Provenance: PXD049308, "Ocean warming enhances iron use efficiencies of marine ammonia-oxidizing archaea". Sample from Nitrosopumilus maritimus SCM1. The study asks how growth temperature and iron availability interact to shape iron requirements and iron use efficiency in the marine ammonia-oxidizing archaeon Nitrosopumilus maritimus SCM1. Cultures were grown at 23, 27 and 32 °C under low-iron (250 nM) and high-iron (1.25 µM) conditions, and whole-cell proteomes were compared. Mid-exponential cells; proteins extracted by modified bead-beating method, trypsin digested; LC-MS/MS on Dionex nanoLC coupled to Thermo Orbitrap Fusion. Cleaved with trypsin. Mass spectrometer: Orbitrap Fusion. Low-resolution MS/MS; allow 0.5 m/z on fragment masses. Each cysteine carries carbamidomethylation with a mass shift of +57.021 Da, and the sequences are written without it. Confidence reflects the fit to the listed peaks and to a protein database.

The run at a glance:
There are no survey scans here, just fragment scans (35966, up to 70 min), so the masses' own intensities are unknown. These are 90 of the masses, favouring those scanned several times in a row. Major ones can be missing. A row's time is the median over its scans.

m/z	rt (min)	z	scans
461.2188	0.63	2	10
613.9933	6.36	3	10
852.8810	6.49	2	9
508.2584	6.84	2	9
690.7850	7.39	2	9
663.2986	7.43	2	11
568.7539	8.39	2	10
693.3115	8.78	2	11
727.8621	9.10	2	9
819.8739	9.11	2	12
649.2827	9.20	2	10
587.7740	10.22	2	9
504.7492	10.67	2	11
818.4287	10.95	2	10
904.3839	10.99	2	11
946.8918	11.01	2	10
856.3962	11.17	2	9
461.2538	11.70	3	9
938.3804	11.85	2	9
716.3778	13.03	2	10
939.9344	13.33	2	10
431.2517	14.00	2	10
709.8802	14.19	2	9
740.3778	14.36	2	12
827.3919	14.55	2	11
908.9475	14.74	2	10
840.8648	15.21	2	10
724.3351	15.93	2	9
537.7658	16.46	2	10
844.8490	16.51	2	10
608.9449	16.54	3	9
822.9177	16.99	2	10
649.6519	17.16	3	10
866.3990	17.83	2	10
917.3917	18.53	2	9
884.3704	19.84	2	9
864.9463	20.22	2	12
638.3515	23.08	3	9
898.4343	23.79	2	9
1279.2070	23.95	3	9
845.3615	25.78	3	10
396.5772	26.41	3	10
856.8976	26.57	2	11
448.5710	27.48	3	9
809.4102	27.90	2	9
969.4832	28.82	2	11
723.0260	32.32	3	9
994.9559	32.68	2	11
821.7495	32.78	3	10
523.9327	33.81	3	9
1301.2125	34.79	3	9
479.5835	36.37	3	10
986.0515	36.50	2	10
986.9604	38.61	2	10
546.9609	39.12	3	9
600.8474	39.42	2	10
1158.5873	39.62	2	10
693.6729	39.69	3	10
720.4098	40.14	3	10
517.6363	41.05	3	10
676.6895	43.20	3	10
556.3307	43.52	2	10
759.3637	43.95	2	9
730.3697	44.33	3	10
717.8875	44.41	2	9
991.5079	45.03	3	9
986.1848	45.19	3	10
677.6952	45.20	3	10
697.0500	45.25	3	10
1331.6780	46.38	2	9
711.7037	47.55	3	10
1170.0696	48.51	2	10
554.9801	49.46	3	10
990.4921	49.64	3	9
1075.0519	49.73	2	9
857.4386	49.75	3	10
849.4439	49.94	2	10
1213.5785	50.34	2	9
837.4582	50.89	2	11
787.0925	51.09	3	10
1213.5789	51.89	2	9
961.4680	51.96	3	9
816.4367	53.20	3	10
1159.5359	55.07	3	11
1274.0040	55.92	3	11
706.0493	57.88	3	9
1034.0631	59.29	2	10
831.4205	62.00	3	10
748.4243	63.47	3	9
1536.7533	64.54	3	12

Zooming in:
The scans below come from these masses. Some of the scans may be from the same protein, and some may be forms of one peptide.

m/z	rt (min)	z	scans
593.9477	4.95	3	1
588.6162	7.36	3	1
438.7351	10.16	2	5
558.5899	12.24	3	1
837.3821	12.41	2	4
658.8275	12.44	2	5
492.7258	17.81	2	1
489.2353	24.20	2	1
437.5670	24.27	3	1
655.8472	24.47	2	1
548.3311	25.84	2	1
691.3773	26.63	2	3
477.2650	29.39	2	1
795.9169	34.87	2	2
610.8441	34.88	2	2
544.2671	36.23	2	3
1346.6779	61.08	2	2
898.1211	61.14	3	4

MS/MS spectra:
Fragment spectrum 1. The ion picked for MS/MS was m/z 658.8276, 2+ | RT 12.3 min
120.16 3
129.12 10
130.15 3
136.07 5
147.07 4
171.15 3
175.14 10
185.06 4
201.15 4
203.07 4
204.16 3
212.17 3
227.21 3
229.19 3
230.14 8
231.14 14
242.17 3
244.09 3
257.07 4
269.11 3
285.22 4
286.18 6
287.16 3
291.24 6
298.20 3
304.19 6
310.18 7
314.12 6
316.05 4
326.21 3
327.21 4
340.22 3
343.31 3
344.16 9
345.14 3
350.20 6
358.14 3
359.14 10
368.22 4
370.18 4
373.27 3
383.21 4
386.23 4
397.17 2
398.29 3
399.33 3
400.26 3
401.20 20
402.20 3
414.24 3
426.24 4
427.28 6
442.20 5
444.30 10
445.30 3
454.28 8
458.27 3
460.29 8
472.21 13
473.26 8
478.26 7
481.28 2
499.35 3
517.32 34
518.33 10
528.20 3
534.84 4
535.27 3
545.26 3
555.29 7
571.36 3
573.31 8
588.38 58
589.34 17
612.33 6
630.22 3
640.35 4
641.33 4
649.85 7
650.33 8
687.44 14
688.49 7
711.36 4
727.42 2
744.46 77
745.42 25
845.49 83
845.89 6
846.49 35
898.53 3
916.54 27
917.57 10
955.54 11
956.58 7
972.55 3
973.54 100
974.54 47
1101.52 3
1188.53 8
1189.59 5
Annotated peaks: 175.14 y1; 304.19 y2; 460.29 y4; 517.32 y5; 588.38 y6; 687.44 y7; 744.46 y8; 845.49 y9; 916.54 y10; 973.54 y11; 231.14 b2; 344.16 b3; 401.20 b4; 472.21 b5; 573.31 b6; 630.22 b7; 286.18 y2-H2O; 386.23 y3-NH3; 499.35 y5-H2O; 571.36 y6-NH3; 727.42 y8-NH3; 898.53 y10-H2O; 955.54 y11-H2O; 326.21 b3-H2O; 383.21 b4-H2O; 454.28 b5-H2O; 555.29 b6-H2O; 612.33 b7-H2O; 711.36 b8-H2O; 203.07 a2; 444.30 a5; 545.26 a6; 402.20 b4 iso1; 518.33 y5 iso1; 589.34 y6 iso1; 688.49 y7 iso1; 745.42 y8 iso1; 917.57 y10 iso1; 974.54 y11 iso1
Top hit: DDIGATGVAGGVER - secure

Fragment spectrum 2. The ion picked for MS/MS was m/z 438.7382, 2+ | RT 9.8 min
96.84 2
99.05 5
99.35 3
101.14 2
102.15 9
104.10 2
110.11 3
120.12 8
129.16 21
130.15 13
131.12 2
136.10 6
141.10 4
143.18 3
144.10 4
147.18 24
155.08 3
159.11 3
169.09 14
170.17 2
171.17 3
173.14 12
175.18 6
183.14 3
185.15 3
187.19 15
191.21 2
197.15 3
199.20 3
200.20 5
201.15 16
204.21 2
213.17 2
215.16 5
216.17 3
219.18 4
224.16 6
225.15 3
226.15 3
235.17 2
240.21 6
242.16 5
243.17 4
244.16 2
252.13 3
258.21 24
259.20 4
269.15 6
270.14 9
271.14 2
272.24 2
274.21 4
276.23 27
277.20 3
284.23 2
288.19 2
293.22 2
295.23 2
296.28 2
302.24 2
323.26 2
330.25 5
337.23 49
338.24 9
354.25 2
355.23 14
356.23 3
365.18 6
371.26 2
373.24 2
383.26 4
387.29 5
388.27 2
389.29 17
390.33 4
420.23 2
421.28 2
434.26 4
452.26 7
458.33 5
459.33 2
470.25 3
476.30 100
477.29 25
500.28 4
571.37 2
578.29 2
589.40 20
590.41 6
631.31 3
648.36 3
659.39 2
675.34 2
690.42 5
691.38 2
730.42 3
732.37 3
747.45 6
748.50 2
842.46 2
Annotated peaks: 147.18 y1; 276.23 y2; 389.29 y3; 476.30 y4; 589.40 y5; 690.42 y6; 747.45 y7; 187.19 b2; 288.19 b3; 129.16 y1-H2O; 258.21 y2-H2O; 458.33 y4-H2O; 571.37 y5-H2O; 169.09 b2-H2O; 270.14 b3-H2O; 383.26 b4-H2O; 470.25 b5-H2O; 102.15 a1; 159.11 a2; 390.33 y3 iso1; 477.29 y4 iso1; 590.41 y5 iso1; 691.38 y6 iso1; 748.50 y7 iso1
Top hit: EGTISLEK - secure

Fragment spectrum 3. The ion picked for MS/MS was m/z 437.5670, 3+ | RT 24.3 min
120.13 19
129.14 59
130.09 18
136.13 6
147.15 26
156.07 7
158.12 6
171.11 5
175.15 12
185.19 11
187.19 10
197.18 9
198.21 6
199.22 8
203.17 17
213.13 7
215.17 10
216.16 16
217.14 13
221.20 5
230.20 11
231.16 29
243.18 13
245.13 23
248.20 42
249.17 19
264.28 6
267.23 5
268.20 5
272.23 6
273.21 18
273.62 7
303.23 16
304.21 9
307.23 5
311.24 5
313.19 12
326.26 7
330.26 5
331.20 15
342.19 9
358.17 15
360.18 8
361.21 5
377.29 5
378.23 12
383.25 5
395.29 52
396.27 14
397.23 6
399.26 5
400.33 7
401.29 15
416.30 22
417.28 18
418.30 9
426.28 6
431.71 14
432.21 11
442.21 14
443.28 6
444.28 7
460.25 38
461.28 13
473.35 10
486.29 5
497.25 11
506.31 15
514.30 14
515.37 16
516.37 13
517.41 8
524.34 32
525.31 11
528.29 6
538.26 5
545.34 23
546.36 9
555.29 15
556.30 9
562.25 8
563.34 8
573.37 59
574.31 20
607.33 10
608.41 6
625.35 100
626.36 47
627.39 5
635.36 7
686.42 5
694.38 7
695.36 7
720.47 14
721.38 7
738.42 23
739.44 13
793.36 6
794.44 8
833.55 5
Annotated peaks: 147.15 y1; 248.20 y2; 395.29 y3; 524.34 y4; 625.35 y5; 738.42 y6; 426.28 y7^2+; 216.16 b2; 331.20 b3; 460.25 b4; 573.37 b5; 686.42 b6; 129.14 y1-H2O; 230.20 y2-H2O; 377.29 y3-H2O; 378.23 y3-NH3; 506.31 y4-H2O; 833.55 y7-H2O; 442.21 b4-H2O; 555.29 b5-H2O; 303.23 a3; 313.19 y5^2+ or b3-H2O; 431.71 p-H2O^3+; 120.13 Imm-F; 396.27 y3 iso1; 461.28 b4 iso1; 525.31 y4 iso1; 574.31 b5 iso1; 626.36 y5 iso1; 739.44 y6 iso1
Top hit: SKDEILTEFTK - secure

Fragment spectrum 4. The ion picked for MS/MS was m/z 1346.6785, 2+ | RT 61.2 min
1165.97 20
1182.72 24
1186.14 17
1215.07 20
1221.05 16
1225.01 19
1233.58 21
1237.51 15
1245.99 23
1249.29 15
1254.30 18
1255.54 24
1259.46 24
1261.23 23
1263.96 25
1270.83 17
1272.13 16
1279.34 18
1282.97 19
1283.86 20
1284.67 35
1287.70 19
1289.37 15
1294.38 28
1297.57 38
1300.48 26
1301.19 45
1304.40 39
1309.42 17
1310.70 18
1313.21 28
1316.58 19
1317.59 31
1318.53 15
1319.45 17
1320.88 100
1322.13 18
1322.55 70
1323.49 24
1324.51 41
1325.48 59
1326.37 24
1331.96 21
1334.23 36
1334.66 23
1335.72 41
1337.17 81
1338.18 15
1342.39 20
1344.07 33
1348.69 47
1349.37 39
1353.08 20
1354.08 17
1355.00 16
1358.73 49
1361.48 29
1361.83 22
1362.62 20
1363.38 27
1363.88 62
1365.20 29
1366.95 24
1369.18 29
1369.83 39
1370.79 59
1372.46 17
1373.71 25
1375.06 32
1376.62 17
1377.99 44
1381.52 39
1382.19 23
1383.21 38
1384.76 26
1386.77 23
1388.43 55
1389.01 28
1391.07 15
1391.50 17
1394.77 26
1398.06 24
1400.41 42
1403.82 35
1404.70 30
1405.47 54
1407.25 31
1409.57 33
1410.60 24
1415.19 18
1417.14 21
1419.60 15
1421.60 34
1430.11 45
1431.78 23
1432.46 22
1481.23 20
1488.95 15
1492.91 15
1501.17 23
Annotated peaks: 1403.82 y13; 1404.70 y13 iso1
Top hit: LSNLYGFSFMEPSVLESLSTLETK - uncertain

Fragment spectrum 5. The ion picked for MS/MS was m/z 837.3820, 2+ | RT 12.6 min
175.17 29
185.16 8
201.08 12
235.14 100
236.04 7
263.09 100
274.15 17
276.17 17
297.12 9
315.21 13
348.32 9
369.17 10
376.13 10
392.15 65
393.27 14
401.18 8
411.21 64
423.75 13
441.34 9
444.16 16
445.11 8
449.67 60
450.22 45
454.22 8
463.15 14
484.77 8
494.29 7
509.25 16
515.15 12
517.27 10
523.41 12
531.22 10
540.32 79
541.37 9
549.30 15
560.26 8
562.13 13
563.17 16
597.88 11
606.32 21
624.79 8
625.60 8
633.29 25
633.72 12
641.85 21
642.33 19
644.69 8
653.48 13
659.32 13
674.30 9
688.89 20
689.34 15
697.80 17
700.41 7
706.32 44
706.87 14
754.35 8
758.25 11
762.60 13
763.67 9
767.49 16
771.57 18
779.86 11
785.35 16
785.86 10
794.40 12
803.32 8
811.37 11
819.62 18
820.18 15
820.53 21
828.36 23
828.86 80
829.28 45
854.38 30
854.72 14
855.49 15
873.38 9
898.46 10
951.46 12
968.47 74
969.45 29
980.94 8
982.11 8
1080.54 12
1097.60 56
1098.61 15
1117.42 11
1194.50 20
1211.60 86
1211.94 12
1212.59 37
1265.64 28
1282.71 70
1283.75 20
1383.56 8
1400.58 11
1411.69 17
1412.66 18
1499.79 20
Annotated peaks: 175.17 y1; 274.15 y2; 411.21 y3; 540.32 y4; 653.48 y5; 767.49 y6; 854.38 y7; 968.47 y8; 484.77 y8^2+; 1097.60 y9; 1211.60 y10; 606.32 y10^2+; 1282.71 y11; 641.85 y11^2+; 1411.69 y12; 779.86 y13^2+; 263.09 b2; 392.15 b3; 463.15 b4; 706.32 b6; 1400.58 b12; 1499.79 b13; 951.46 y8-NH3; 1080.54 y9-NH3; 1265.64 y11-NH3; 560.26 b5-NH3; 689.34 b6-NH3; 803.32 b7-NH3; 1117.42 b10-NH3; 1383.56 b12-NH3; 235.14 a2; 549.30 a5 or y9^2+; 828.86 p-H2O^2+; 829.28 p-NH3^2+; 541.37 y4 iso1; 969.45 y8 iso1; 1098.61 y9 iso1; 1283.75 y11 iso1; 1412.66 y12 iso1
Top hit: DFEANENSNIEHVR - secure

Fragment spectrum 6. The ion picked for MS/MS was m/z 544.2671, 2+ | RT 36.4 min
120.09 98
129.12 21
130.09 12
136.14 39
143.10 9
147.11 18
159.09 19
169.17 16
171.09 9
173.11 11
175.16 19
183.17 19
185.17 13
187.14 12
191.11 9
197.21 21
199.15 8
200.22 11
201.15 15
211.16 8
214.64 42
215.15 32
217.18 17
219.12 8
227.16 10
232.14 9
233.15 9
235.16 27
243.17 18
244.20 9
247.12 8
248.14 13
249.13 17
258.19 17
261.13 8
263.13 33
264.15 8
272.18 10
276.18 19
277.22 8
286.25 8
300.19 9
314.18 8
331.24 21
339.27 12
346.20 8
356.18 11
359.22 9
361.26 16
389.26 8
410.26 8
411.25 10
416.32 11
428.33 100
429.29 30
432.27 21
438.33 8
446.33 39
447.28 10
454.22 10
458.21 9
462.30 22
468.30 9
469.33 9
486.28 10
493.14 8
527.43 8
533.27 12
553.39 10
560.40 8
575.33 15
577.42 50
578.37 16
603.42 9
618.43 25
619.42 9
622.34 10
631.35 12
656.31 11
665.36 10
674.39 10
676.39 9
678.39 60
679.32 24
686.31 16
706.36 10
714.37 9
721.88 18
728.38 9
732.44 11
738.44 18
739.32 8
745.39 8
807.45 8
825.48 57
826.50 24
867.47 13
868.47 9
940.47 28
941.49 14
Annotated peaks: 175.16 y1; 276.18 y2; 389.26 y3; 446.33 y4; 577.42 y5; 678.39 y6; 825.48 y7; 940.47 y8; 263.13 b2; 410.26 b3; 258.19 y2-H2O; 807.45 y7-H2O; 235.16 a2; 447.28 y4 iso1; 578.37 y5 iso1; 679.32 y6 iso1; 826.50 y7 iso1; 941.49 y8 iso1
Top hit: FDFTMGLTR - secure

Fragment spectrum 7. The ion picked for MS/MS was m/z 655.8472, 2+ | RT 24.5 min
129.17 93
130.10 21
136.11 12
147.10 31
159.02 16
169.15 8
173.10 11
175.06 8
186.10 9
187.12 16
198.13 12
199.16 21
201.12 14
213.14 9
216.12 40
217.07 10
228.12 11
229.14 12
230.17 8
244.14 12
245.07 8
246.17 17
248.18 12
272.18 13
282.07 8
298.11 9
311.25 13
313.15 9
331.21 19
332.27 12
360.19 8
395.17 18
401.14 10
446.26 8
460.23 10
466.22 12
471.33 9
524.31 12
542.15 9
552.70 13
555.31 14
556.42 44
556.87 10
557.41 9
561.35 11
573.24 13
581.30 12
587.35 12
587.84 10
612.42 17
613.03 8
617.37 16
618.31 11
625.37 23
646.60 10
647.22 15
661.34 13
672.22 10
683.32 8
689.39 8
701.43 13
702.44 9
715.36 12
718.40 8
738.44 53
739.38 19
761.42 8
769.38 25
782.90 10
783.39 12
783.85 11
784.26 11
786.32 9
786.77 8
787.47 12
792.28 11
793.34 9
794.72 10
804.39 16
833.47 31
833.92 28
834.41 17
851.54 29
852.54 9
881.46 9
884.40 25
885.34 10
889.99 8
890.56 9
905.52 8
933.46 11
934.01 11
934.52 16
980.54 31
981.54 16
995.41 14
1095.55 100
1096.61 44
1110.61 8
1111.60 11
The same neutral mass as scan 3, at another charge and at about the same time. Shared peaks include that scan's b4, b5, y1, y2, y3, y4, y5 and y6.
Annotated peaks: 147.10 y1; 248.18 y2; 395.17 y3; 524.31 y4; 625.37 y5; 738.44 y6; 851.54 y7; 980.54 y8; 1095.55 y9; 216.12 b2; 331.21 b3; 460.23 b4; 573.24 b5; 787.47 b7; 129.17 y1-H2O; 198.13 b2-H2O; 199.16 b2-NH3; 555.31 b5-H2O; 769.38 b7-H2O; 313.15 b3-H2O or y5^2+; 739.38 y6 iso1; 852.54 y7 iso1; 981.54 y8 iso1; 1096.61 y9 iso1
Top hit: SKDEILTEFTK - secure

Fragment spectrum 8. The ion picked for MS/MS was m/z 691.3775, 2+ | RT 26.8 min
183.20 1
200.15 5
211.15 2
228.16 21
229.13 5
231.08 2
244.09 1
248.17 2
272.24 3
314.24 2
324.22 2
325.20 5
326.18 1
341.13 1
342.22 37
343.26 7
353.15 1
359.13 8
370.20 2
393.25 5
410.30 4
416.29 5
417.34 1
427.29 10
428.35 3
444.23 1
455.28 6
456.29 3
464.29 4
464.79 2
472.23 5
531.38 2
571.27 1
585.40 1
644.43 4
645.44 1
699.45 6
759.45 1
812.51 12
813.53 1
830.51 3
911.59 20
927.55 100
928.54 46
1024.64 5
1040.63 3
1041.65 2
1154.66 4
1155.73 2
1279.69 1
Annotated peaks: 416.29 y4; 644.43 y6; 830.51 y8; 927.55 y9; 464.29 y9^2+; 1040.63 y10; 1154.66 y11; 228.16 b2; 342.22 b3; 455.28 b4; 812.51 y8-H2O; 211.15 b2-NH3; 324.22 b3-H2O; 325.20 b3-NH3; 200.15 a2; 314.24 a3; 427.29 a4; 417.34 y4 iso1; 645.44 y6 iso1; 928.54 y9 iso1; 1041.65 y10 iso1; 1155.73 y11 iso1
Top hit: LNNIPADIDLAGR - secure

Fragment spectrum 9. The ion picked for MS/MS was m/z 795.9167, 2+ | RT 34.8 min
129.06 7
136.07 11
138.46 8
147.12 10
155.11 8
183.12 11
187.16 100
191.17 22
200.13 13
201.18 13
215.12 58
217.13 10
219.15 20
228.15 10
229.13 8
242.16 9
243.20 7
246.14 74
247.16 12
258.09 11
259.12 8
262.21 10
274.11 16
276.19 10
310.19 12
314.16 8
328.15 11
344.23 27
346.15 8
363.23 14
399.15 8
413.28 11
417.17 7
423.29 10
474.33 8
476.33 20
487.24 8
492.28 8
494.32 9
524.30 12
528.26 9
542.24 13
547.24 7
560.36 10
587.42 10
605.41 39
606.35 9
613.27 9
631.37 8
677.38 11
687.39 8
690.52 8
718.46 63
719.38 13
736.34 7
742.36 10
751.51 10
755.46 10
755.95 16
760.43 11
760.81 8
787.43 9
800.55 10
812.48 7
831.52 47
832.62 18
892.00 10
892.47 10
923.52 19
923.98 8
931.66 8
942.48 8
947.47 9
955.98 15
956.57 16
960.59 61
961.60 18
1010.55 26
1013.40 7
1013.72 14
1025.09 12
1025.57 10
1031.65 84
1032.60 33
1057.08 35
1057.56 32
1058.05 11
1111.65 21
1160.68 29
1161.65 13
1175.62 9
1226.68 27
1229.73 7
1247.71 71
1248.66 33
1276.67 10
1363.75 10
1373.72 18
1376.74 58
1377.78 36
Annotated peaks: 262.21 y2; 363.23 y3; 476.33 y4; 605.41 y5; 718.46 y6; 831.52 y7; 960.59 y8; 1031.65 y9; 1160.68 y10; 1247.71 y11; 1376.74 y12; 215.12 b2; 344.23 b3; 560.36 b5; 631.37 b6; 760.43 b7; 346.15 y3-NH3; 942.48 y8-H2O; 1229.73 y11-H2O; 736.34 y13-H2O^2+; 413.28 b4-H2O; 542.24 b5-H2O; 613.27 b6-H2O; 742.36 b7-H2O; 187.16 a2; 606.35 y5 iso1; 719.38 y6 iso1; 832.62 y7 iso1; 961.60 y8 iso1; 1032.60 y9 iso1; 1161.65 y10 iso1; 1248.66 y11 iso1; 1377.78 y12 iso1
Top hit: TLESEAEIIELTSR - secure

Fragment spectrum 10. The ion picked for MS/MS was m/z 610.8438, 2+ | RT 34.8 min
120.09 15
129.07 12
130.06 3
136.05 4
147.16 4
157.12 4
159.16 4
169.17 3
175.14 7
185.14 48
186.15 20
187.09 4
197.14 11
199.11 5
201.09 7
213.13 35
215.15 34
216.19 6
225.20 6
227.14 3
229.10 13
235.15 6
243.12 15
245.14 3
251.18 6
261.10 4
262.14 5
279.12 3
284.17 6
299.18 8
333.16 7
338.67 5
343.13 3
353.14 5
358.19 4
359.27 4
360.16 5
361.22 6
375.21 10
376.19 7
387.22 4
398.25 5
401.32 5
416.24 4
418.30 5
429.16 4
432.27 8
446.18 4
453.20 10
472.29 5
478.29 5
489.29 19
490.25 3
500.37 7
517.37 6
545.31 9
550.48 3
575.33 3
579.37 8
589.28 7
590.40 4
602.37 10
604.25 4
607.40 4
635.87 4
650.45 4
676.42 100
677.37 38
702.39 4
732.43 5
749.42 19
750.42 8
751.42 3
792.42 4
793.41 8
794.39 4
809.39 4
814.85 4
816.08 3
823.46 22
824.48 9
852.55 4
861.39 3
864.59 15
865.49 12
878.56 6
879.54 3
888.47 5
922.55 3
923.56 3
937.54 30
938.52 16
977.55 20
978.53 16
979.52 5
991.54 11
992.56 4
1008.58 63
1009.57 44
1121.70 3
Annotated peaks: 175.14 y1; 262.14 y2; 375.21 y3; 579.37 y5; 676.42 y6; 823.46 y7; 937.54 y8; 1008.58 y9; 1121.70 y10; 213.13 b2; 284.17 b3; 398.25 b4; 545.31 b5; 157.12 y1-H2O; 245.14 y2-NH3; 358.19 y3-NH3; 991.54 y9-NH3; 185.14 a2; 517.37 a5; 120.09 Imm-F; 677.37 y6 iso1; 824.48 y7 iso1; 938.52 y8 iso1; 992.56 y9-NH3 iso1; 1009.57 y9 iso1
Top hit: VLANFPGFISR - secure

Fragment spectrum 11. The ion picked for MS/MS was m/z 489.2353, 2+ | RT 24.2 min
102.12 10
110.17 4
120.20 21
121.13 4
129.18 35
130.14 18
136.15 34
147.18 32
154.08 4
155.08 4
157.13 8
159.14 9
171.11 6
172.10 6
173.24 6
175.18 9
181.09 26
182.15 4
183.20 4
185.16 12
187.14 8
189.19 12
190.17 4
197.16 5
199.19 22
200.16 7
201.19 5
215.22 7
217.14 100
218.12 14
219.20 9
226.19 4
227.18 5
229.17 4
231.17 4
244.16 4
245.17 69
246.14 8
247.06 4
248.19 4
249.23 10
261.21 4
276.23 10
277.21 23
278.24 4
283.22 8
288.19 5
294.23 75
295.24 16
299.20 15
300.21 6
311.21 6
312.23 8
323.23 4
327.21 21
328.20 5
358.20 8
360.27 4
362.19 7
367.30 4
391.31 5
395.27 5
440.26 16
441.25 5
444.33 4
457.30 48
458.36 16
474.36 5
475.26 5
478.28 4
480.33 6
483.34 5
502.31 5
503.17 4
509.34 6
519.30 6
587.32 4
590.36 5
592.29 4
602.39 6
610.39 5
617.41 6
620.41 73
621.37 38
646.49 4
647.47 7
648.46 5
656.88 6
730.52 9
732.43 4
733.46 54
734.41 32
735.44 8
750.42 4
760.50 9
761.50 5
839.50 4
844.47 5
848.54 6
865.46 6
Annotated peaks: 147.18 y1; 294.23 y2; 457.30 y3; 620.41 y4; 733.46 y5; 245.17 b2; 358.20 b3; 129.18 y1-H2O; 276.23 y2-H2O; 277.21 y2-NH3; 440.26 y3-NH3; 844.47 y6-H2O; 227.18 b2-H2O; 217.14 a2; 120.20 Imm-F; 136.15 Imm-Y; 441.25 y3-NH3 iso1; 458.36 y3 iso1; 621.37 y4 iso1; 734.41 y5 iso1
Top hit: DEIYYFK - secure

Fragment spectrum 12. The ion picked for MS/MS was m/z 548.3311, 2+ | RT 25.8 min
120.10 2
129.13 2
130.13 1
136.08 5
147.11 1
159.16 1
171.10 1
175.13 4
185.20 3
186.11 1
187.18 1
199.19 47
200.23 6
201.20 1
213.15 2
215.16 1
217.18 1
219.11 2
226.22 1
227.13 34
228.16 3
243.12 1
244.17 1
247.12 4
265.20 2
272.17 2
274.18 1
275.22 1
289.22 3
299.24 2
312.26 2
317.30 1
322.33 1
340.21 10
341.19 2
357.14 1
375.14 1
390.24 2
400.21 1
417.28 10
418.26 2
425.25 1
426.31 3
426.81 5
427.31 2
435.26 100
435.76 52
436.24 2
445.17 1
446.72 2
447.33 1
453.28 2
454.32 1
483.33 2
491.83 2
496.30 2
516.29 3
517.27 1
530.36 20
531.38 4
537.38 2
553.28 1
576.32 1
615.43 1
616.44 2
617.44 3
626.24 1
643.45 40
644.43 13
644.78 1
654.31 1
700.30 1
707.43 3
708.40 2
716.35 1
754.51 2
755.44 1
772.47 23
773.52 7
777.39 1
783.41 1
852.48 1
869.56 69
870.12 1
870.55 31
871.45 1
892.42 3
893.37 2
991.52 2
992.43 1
Annotated peaks: 175.13 y1; 289.22 y2; 417.28 y3; 530.36 y4; 643.45 y5; 772.47 y6; 869.56 y7; 227.13 b2; 453.28 b4; 426.31 y7-H2O^2+; 199.19 a2; 435.26 y7^2+ or b4-H2O; 418.26 y3 iso1; 531.38 y4 iso1; 644.43 y5 iso1; 773.52 y6 iso1
Top hit: IIPEILQNR - secure

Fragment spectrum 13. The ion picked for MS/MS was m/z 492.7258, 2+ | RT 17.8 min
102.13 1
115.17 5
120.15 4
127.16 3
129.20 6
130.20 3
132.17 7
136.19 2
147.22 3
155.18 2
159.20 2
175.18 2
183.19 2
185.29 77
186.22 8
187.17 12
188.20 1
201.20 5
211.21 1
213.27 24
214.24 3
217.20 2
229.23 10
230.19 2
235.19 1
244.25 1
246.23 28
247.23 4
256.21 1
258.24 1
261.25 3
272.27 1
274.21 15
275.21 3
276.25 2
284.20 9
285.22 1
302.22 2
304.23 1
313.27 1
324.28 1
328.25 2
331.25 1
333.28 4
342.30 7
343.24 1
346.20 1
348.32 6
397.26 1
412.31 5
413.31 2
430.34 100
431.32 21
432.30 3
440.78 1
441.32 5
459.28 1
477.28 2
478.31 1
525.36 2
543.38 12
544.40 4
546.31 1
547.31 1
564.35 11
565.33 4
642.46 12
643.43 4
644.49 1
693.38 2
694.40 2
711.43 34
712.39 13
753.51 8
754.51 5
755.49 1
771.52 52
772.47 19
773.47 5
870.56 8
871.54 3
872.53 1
Annotated peaks: 147.22 y1; 261.25 y2; 348.32 y3; 477.28 y4; 564.35 y5; 711.43 y6; 274.21 b2; 129.20 y1-H2O; 693.38 y6-H2O; 246.23 a2; 120.15 Imm-F; 565.33 y5 iso1; 712.39 y6 iso1
Top hit: SWFSESNK - probable

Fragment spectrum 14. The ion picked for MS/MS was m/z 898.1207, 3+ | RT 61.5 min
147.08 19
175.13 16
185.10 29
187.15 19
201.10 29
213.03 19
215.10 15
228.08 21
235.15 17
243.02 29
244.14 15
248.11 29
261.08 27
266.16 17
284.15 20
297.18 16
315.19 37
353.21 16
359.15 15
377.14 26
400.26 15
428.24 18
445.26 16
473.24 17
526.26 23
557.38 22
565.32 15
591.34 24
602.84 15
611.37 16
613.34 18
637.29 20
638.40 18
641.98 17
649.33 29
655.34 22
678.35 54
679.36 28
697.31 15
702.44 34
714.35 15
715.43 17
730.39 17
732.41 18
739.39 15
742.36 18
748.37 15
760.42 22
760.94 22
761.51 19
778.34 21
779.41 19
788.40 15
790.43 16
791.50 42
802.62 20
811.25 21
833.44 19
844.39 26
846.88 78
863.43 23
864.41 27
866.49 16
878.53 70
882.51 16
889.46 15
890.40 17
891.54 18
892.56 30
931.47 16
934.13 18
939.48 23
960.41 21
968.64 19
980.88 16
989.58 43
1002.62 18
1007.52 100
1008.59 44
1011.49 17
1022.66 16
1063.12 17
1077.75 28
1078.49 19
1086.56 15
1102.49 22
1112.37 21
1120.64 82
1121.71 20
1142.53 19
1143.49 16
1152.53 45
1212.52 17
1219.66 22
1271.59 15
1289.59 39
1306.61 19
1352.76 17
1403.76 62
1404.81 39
Annotated peaks: 147.08 y1; 248.11 y2; 377.14 y3; 678.35 y6; 791.50 y7; 878.53 y8; 1007.52 y9; 1120.64 y10; 1219.66 y11; 1403.76 y13; 702.44 y13^2+; 201.10 b2; 315.19 b3; 428.24 b4; 882.51 b8; 1289.59 b11; 359.15 y3-H2O; 473.24 y4-NH3; 297.18 b3-H2O; 864.41 b8-H2O; 1011.49 b9-H2O; 1142.53 b10-H2O; 1271.59 b11-H2O; 400.26 a4; 591.34 y5 or b5; 679.36 y6 iso1; 1008.59 y9 iso1; 1121.71 y10 iso1; 1404.81 y13 iso1
Top hit: LSNLYGFSFMEPSVLESLSTLETK - secure

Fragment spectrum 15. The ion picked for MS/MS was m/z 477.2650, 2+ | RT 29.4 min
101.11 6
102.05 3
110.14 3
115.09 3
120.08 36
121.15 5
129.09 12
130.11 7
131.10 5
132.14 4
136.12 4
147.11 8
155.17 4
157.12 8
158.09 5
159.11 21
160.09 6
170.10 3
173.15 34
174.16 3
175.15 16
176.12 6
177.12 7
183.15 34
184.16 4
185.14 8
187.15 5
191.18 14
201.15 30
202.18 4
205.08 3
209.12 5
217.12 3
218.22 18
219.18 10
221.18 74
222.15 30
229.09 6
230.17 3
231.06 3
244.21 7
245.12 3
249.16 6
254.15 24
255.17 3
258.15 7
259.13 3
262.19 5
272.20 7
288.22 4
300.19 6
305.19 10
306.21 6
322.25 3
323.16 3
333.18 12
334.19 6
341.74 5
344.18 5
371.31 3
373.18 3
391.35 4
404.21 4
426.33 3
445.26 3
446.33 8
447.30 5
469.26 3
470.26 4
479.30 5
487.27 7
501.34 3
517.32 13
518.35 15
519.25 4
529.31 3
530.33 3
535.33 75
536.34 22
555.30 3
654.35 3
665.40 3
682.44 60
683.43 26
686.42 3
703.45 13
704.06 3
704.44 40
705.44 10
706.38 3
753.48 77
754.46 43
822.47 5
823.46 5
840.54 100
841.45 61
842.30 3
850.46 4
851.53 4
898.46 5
Annotated peaks: 175.15 y1; 322.25 y2; 535.33 y5; 682.44 y6; 753.48 y7; 840.54 y8; 201.15 b2; 272.20 b3; 157.12 y1-H2O; 305.19 y2-NH3; 517.32 y5-H2O; 518.35 y5-NH3; 665.40 y6-NH3; 822.47 y8-H2O; 823.46 y8-NH3; 183.15 b2-H2O; 254.15 b3-H2O; 173.15 a2; 244.21 a3; 120.08 Imm-F; 519.25 y5-NH3 iso1; 536.34 y5 iso1; 683.43 y6 iso1; 754.46 y7 iso1; 841.45 y8 iso1
Top hit: ISAFGGVFR - secure

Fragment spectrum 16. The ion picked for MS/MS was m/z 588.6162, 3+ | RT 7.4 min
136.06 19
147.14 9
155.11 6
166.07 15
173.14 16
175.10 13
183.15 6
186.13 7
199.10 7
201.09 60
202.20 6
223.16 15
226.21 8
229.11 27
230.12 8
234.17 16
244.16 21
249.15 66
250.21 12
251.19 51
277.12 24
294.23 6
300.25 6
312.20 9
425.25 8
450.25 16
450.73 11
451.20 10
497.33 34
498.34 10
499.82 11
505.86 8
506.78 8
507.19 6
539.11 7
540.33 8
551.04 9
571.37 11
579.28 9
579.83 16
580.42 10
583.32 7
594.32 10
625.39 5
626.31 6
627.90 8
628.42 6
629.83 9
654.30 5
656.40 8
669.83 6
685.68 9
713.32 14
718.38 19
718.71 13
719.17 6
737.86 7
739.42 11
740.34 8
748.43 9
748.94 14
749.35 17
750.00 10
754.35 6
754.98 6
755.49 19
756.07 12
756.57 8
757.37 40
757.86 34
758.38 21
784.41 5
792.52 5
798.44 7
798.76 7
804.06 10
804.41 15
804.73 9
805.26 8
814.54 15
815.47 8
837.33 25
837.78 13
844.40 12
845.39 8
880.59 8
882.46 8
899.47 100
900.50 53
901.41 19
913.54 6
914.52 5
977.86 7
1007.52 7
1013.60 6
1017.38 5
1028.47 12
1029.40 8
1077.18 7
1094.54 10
Annotated peaks: 175.10 y1; 201.09 y3^2+; 497.33 y4; 249.15 y4^2+; 626.31 y5; 713.32 y6; 844.40 y7; 1007.52 y8; 1094.54 y9; 251.19 b2; 739.42 b7-H2O; 223.16 a2; 757.37 b7 or y13^2+; 136.06 Imm-Y; 498.34 y4 iso1; 845.39 y7 iso1
Top hit: LHPQGHSYMSEPPQR - secure

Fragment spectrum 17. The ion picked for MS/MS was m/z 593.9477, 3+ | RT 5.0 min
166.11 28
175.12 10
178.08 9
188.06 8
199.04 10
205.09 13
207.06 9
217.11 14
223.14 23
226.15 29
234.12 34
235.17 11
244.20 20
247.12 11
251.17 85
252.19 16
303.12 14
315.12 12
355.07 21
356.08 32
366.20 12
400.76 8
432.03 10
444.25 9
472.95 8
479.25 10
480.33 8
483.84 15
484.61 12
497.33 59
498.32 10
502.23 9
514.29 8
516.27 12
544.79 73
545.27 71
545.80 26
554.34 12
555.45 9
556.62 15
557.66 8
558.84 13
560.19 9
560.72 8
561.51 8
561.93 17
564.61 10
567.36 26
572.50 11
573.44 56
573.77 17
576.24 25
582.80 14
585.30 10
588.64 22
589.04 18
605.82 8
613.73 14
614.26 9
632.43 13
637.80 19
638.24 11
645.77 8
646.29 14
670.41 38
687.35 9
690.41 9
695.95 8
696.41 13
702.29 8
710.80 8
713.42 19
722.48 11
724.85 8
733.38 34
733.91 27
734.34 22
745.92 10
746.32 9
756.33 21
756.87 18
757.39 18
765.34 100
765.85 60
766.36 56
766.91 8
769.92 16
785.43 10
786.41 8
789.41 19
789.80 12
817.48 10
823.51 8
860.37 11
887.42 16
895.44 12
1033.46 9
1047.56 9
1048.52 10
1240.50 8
Relative to scan 16, this peptide measures about 15.99 Da heavier. Recurring here: that scan's b2, y1, y4 and y6. Shifted by that mass: scan 16's y7 to 860.37.
Annotated peaks: 175.12 y1; 303.12 y2; 497.33 y4; 713.42 y6; 860.37 y7; 765.34 y13^2+; 251.17 b2; 670.41 b6; 516.27 b5-NH3; 223.14 a2; 498.32 y4 iso1
Top hit: LHPQGHSYM(+15.99)SEPPQR - secure

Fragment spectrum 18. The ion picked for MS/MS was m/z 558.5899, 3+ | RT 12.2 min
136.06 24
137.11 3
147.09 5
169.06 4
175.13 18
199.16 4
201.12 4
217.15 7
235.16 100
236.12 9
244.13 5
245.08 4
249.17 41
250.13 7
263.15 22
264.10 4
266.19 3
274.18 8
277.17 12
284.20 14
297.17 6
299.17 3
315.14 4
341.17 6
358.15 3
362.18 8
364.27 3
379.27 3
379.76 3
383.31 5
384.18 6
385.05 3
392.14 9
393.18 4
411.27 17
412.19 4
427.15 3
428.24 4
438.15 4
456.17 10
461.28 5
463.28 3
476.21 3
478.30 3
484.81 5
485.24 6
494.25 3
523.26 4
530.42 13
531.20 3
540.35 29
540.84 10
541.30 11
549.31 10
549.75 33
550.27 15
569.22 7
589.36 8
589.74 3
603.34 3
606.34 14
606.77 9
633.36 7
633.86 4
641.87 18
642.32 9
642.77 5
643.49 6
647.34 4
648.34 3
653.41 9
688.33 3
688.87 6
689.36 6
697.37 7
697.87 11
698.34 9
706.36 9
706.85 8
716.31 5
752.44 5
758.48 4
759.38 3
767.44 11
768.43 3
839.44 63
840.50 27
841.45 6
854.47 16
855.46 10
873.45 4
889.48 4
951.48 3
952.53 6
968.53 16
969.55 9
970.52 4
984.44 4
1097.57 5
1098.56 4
The same neutral mass as scan 5, at another charge and at about the same time. Recurring here: scan 5's y5, y6, y7, y8, y8^2+, y9, y10^2+ and y11^2+.
Annotated peaks: 175.13 y1; 274.18 y2; 411.27 y3; 540.35 y4; 653.41 y5; 767.44 y6; 854.47 y7; 968.53 y8; 484.81 y8^2+; 1097.57 y9; 549.75 y9^2+; 606.34 y10^2+; 641.87 y11^2+; 263.15 b2; 392.14 b3; 463.28 b4; 523.26 y4-NH3; 688.33 b6-H2O; 235.16 a2; 364.27 a3; 706.36 b6 or y12^2+; 412.19 y3 iso1; 768.43 y6 iso1; 855.46 y7 iso1; 969.55 y8 iso1; 1098.56 y9 iso1
Top hit: DFEANENSNIEHVR - secure

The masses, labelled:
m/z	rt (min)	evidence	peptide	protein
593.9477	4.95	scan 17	LHPQGHSYM(+15.99)SEPPQR	Antibiotic biosynthesis monooxygenase (A9A4N4)
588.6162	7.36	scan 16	LHPQGHSYMSEPPQR	Antibiotic biosynthesis monooxygenase (A9A4N4)
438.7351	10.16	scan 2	EGTISLEK	Histidine--tRNA ligase (A9A304)
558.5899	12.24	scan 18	DFEANENSNIEHVR	Histidine--tRNA ligase (A9A304)
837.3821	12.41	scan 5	DFEANENSNIEHVR	Histidine--tRNA ligase (A9A304)
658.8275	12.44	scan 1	DDIGATGVAGGVER	Histidine--tRNA ligase (A9A304)
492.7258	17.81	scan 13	SWFSESNK	Antibiotic biosynthesis monooxygenase (A9A4N4)
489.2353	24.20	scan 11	DEIYYFK	Histidine--tRNA ligase (A9A304)
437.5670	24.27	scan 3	SKDEILTEFTK	Histidine--tRNA ligase (A9A304)
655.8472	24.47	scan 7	SKDEILTEFTK	Histidine--tRNA ligase (A9A304)
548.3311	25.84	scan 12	IIPEILQNR	Histidine--tRNA ligase (A9A304)
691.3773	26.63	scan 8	LNNIPADIDLAGR	Histidine--tRNA ligase (A9A304)
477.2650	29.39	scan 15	ISAFGGVFR	Histidine--tRNA ligase (A9A304)
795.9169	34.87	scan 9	TLESEAEIIELTSR	Histidine--tRNA ligase (A9A304)
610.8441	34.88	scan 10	VLANFPGFISR	Antibiotic biosynthesis monooxygenase (A9A4N4)
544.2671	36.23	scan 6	FDFTMGLTR	Histidine--tRNA ligase (A9A304)
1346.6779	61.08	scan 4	LSNLYGFSFMEPSVLESLSTLETK (uncertain)	Histidine--tRNA ligase (A9A304), if the peptide is right
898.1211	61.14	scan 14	LSNLYGFSFMEPSVLESLSTLETK	Histidine--tRNA ligase (A9A304)

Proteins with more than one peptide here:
- Scans 1, 2, 3, 5, 6, 7, 8, 9, 11, 12, 14, 15 and 18: 11 peptides of Histidine--tRNA ligase (Nmar_0236, A9A304). These scans cover residues 9-22, 28-51, 58-64, 75-83, 97-105, 129-142, 192-202, 302-315, 325-333, 356-368 and 406-413 of its 427 residues. Scan 4 may belong here too.
- Scans 10, 13, 16 and 17: 3 peptides of Antibiotic biosynthesis monooxygenase (Nmar_1116, A9A4N4). These scans cover residues 20-38 and 72-86 of its 94 residues.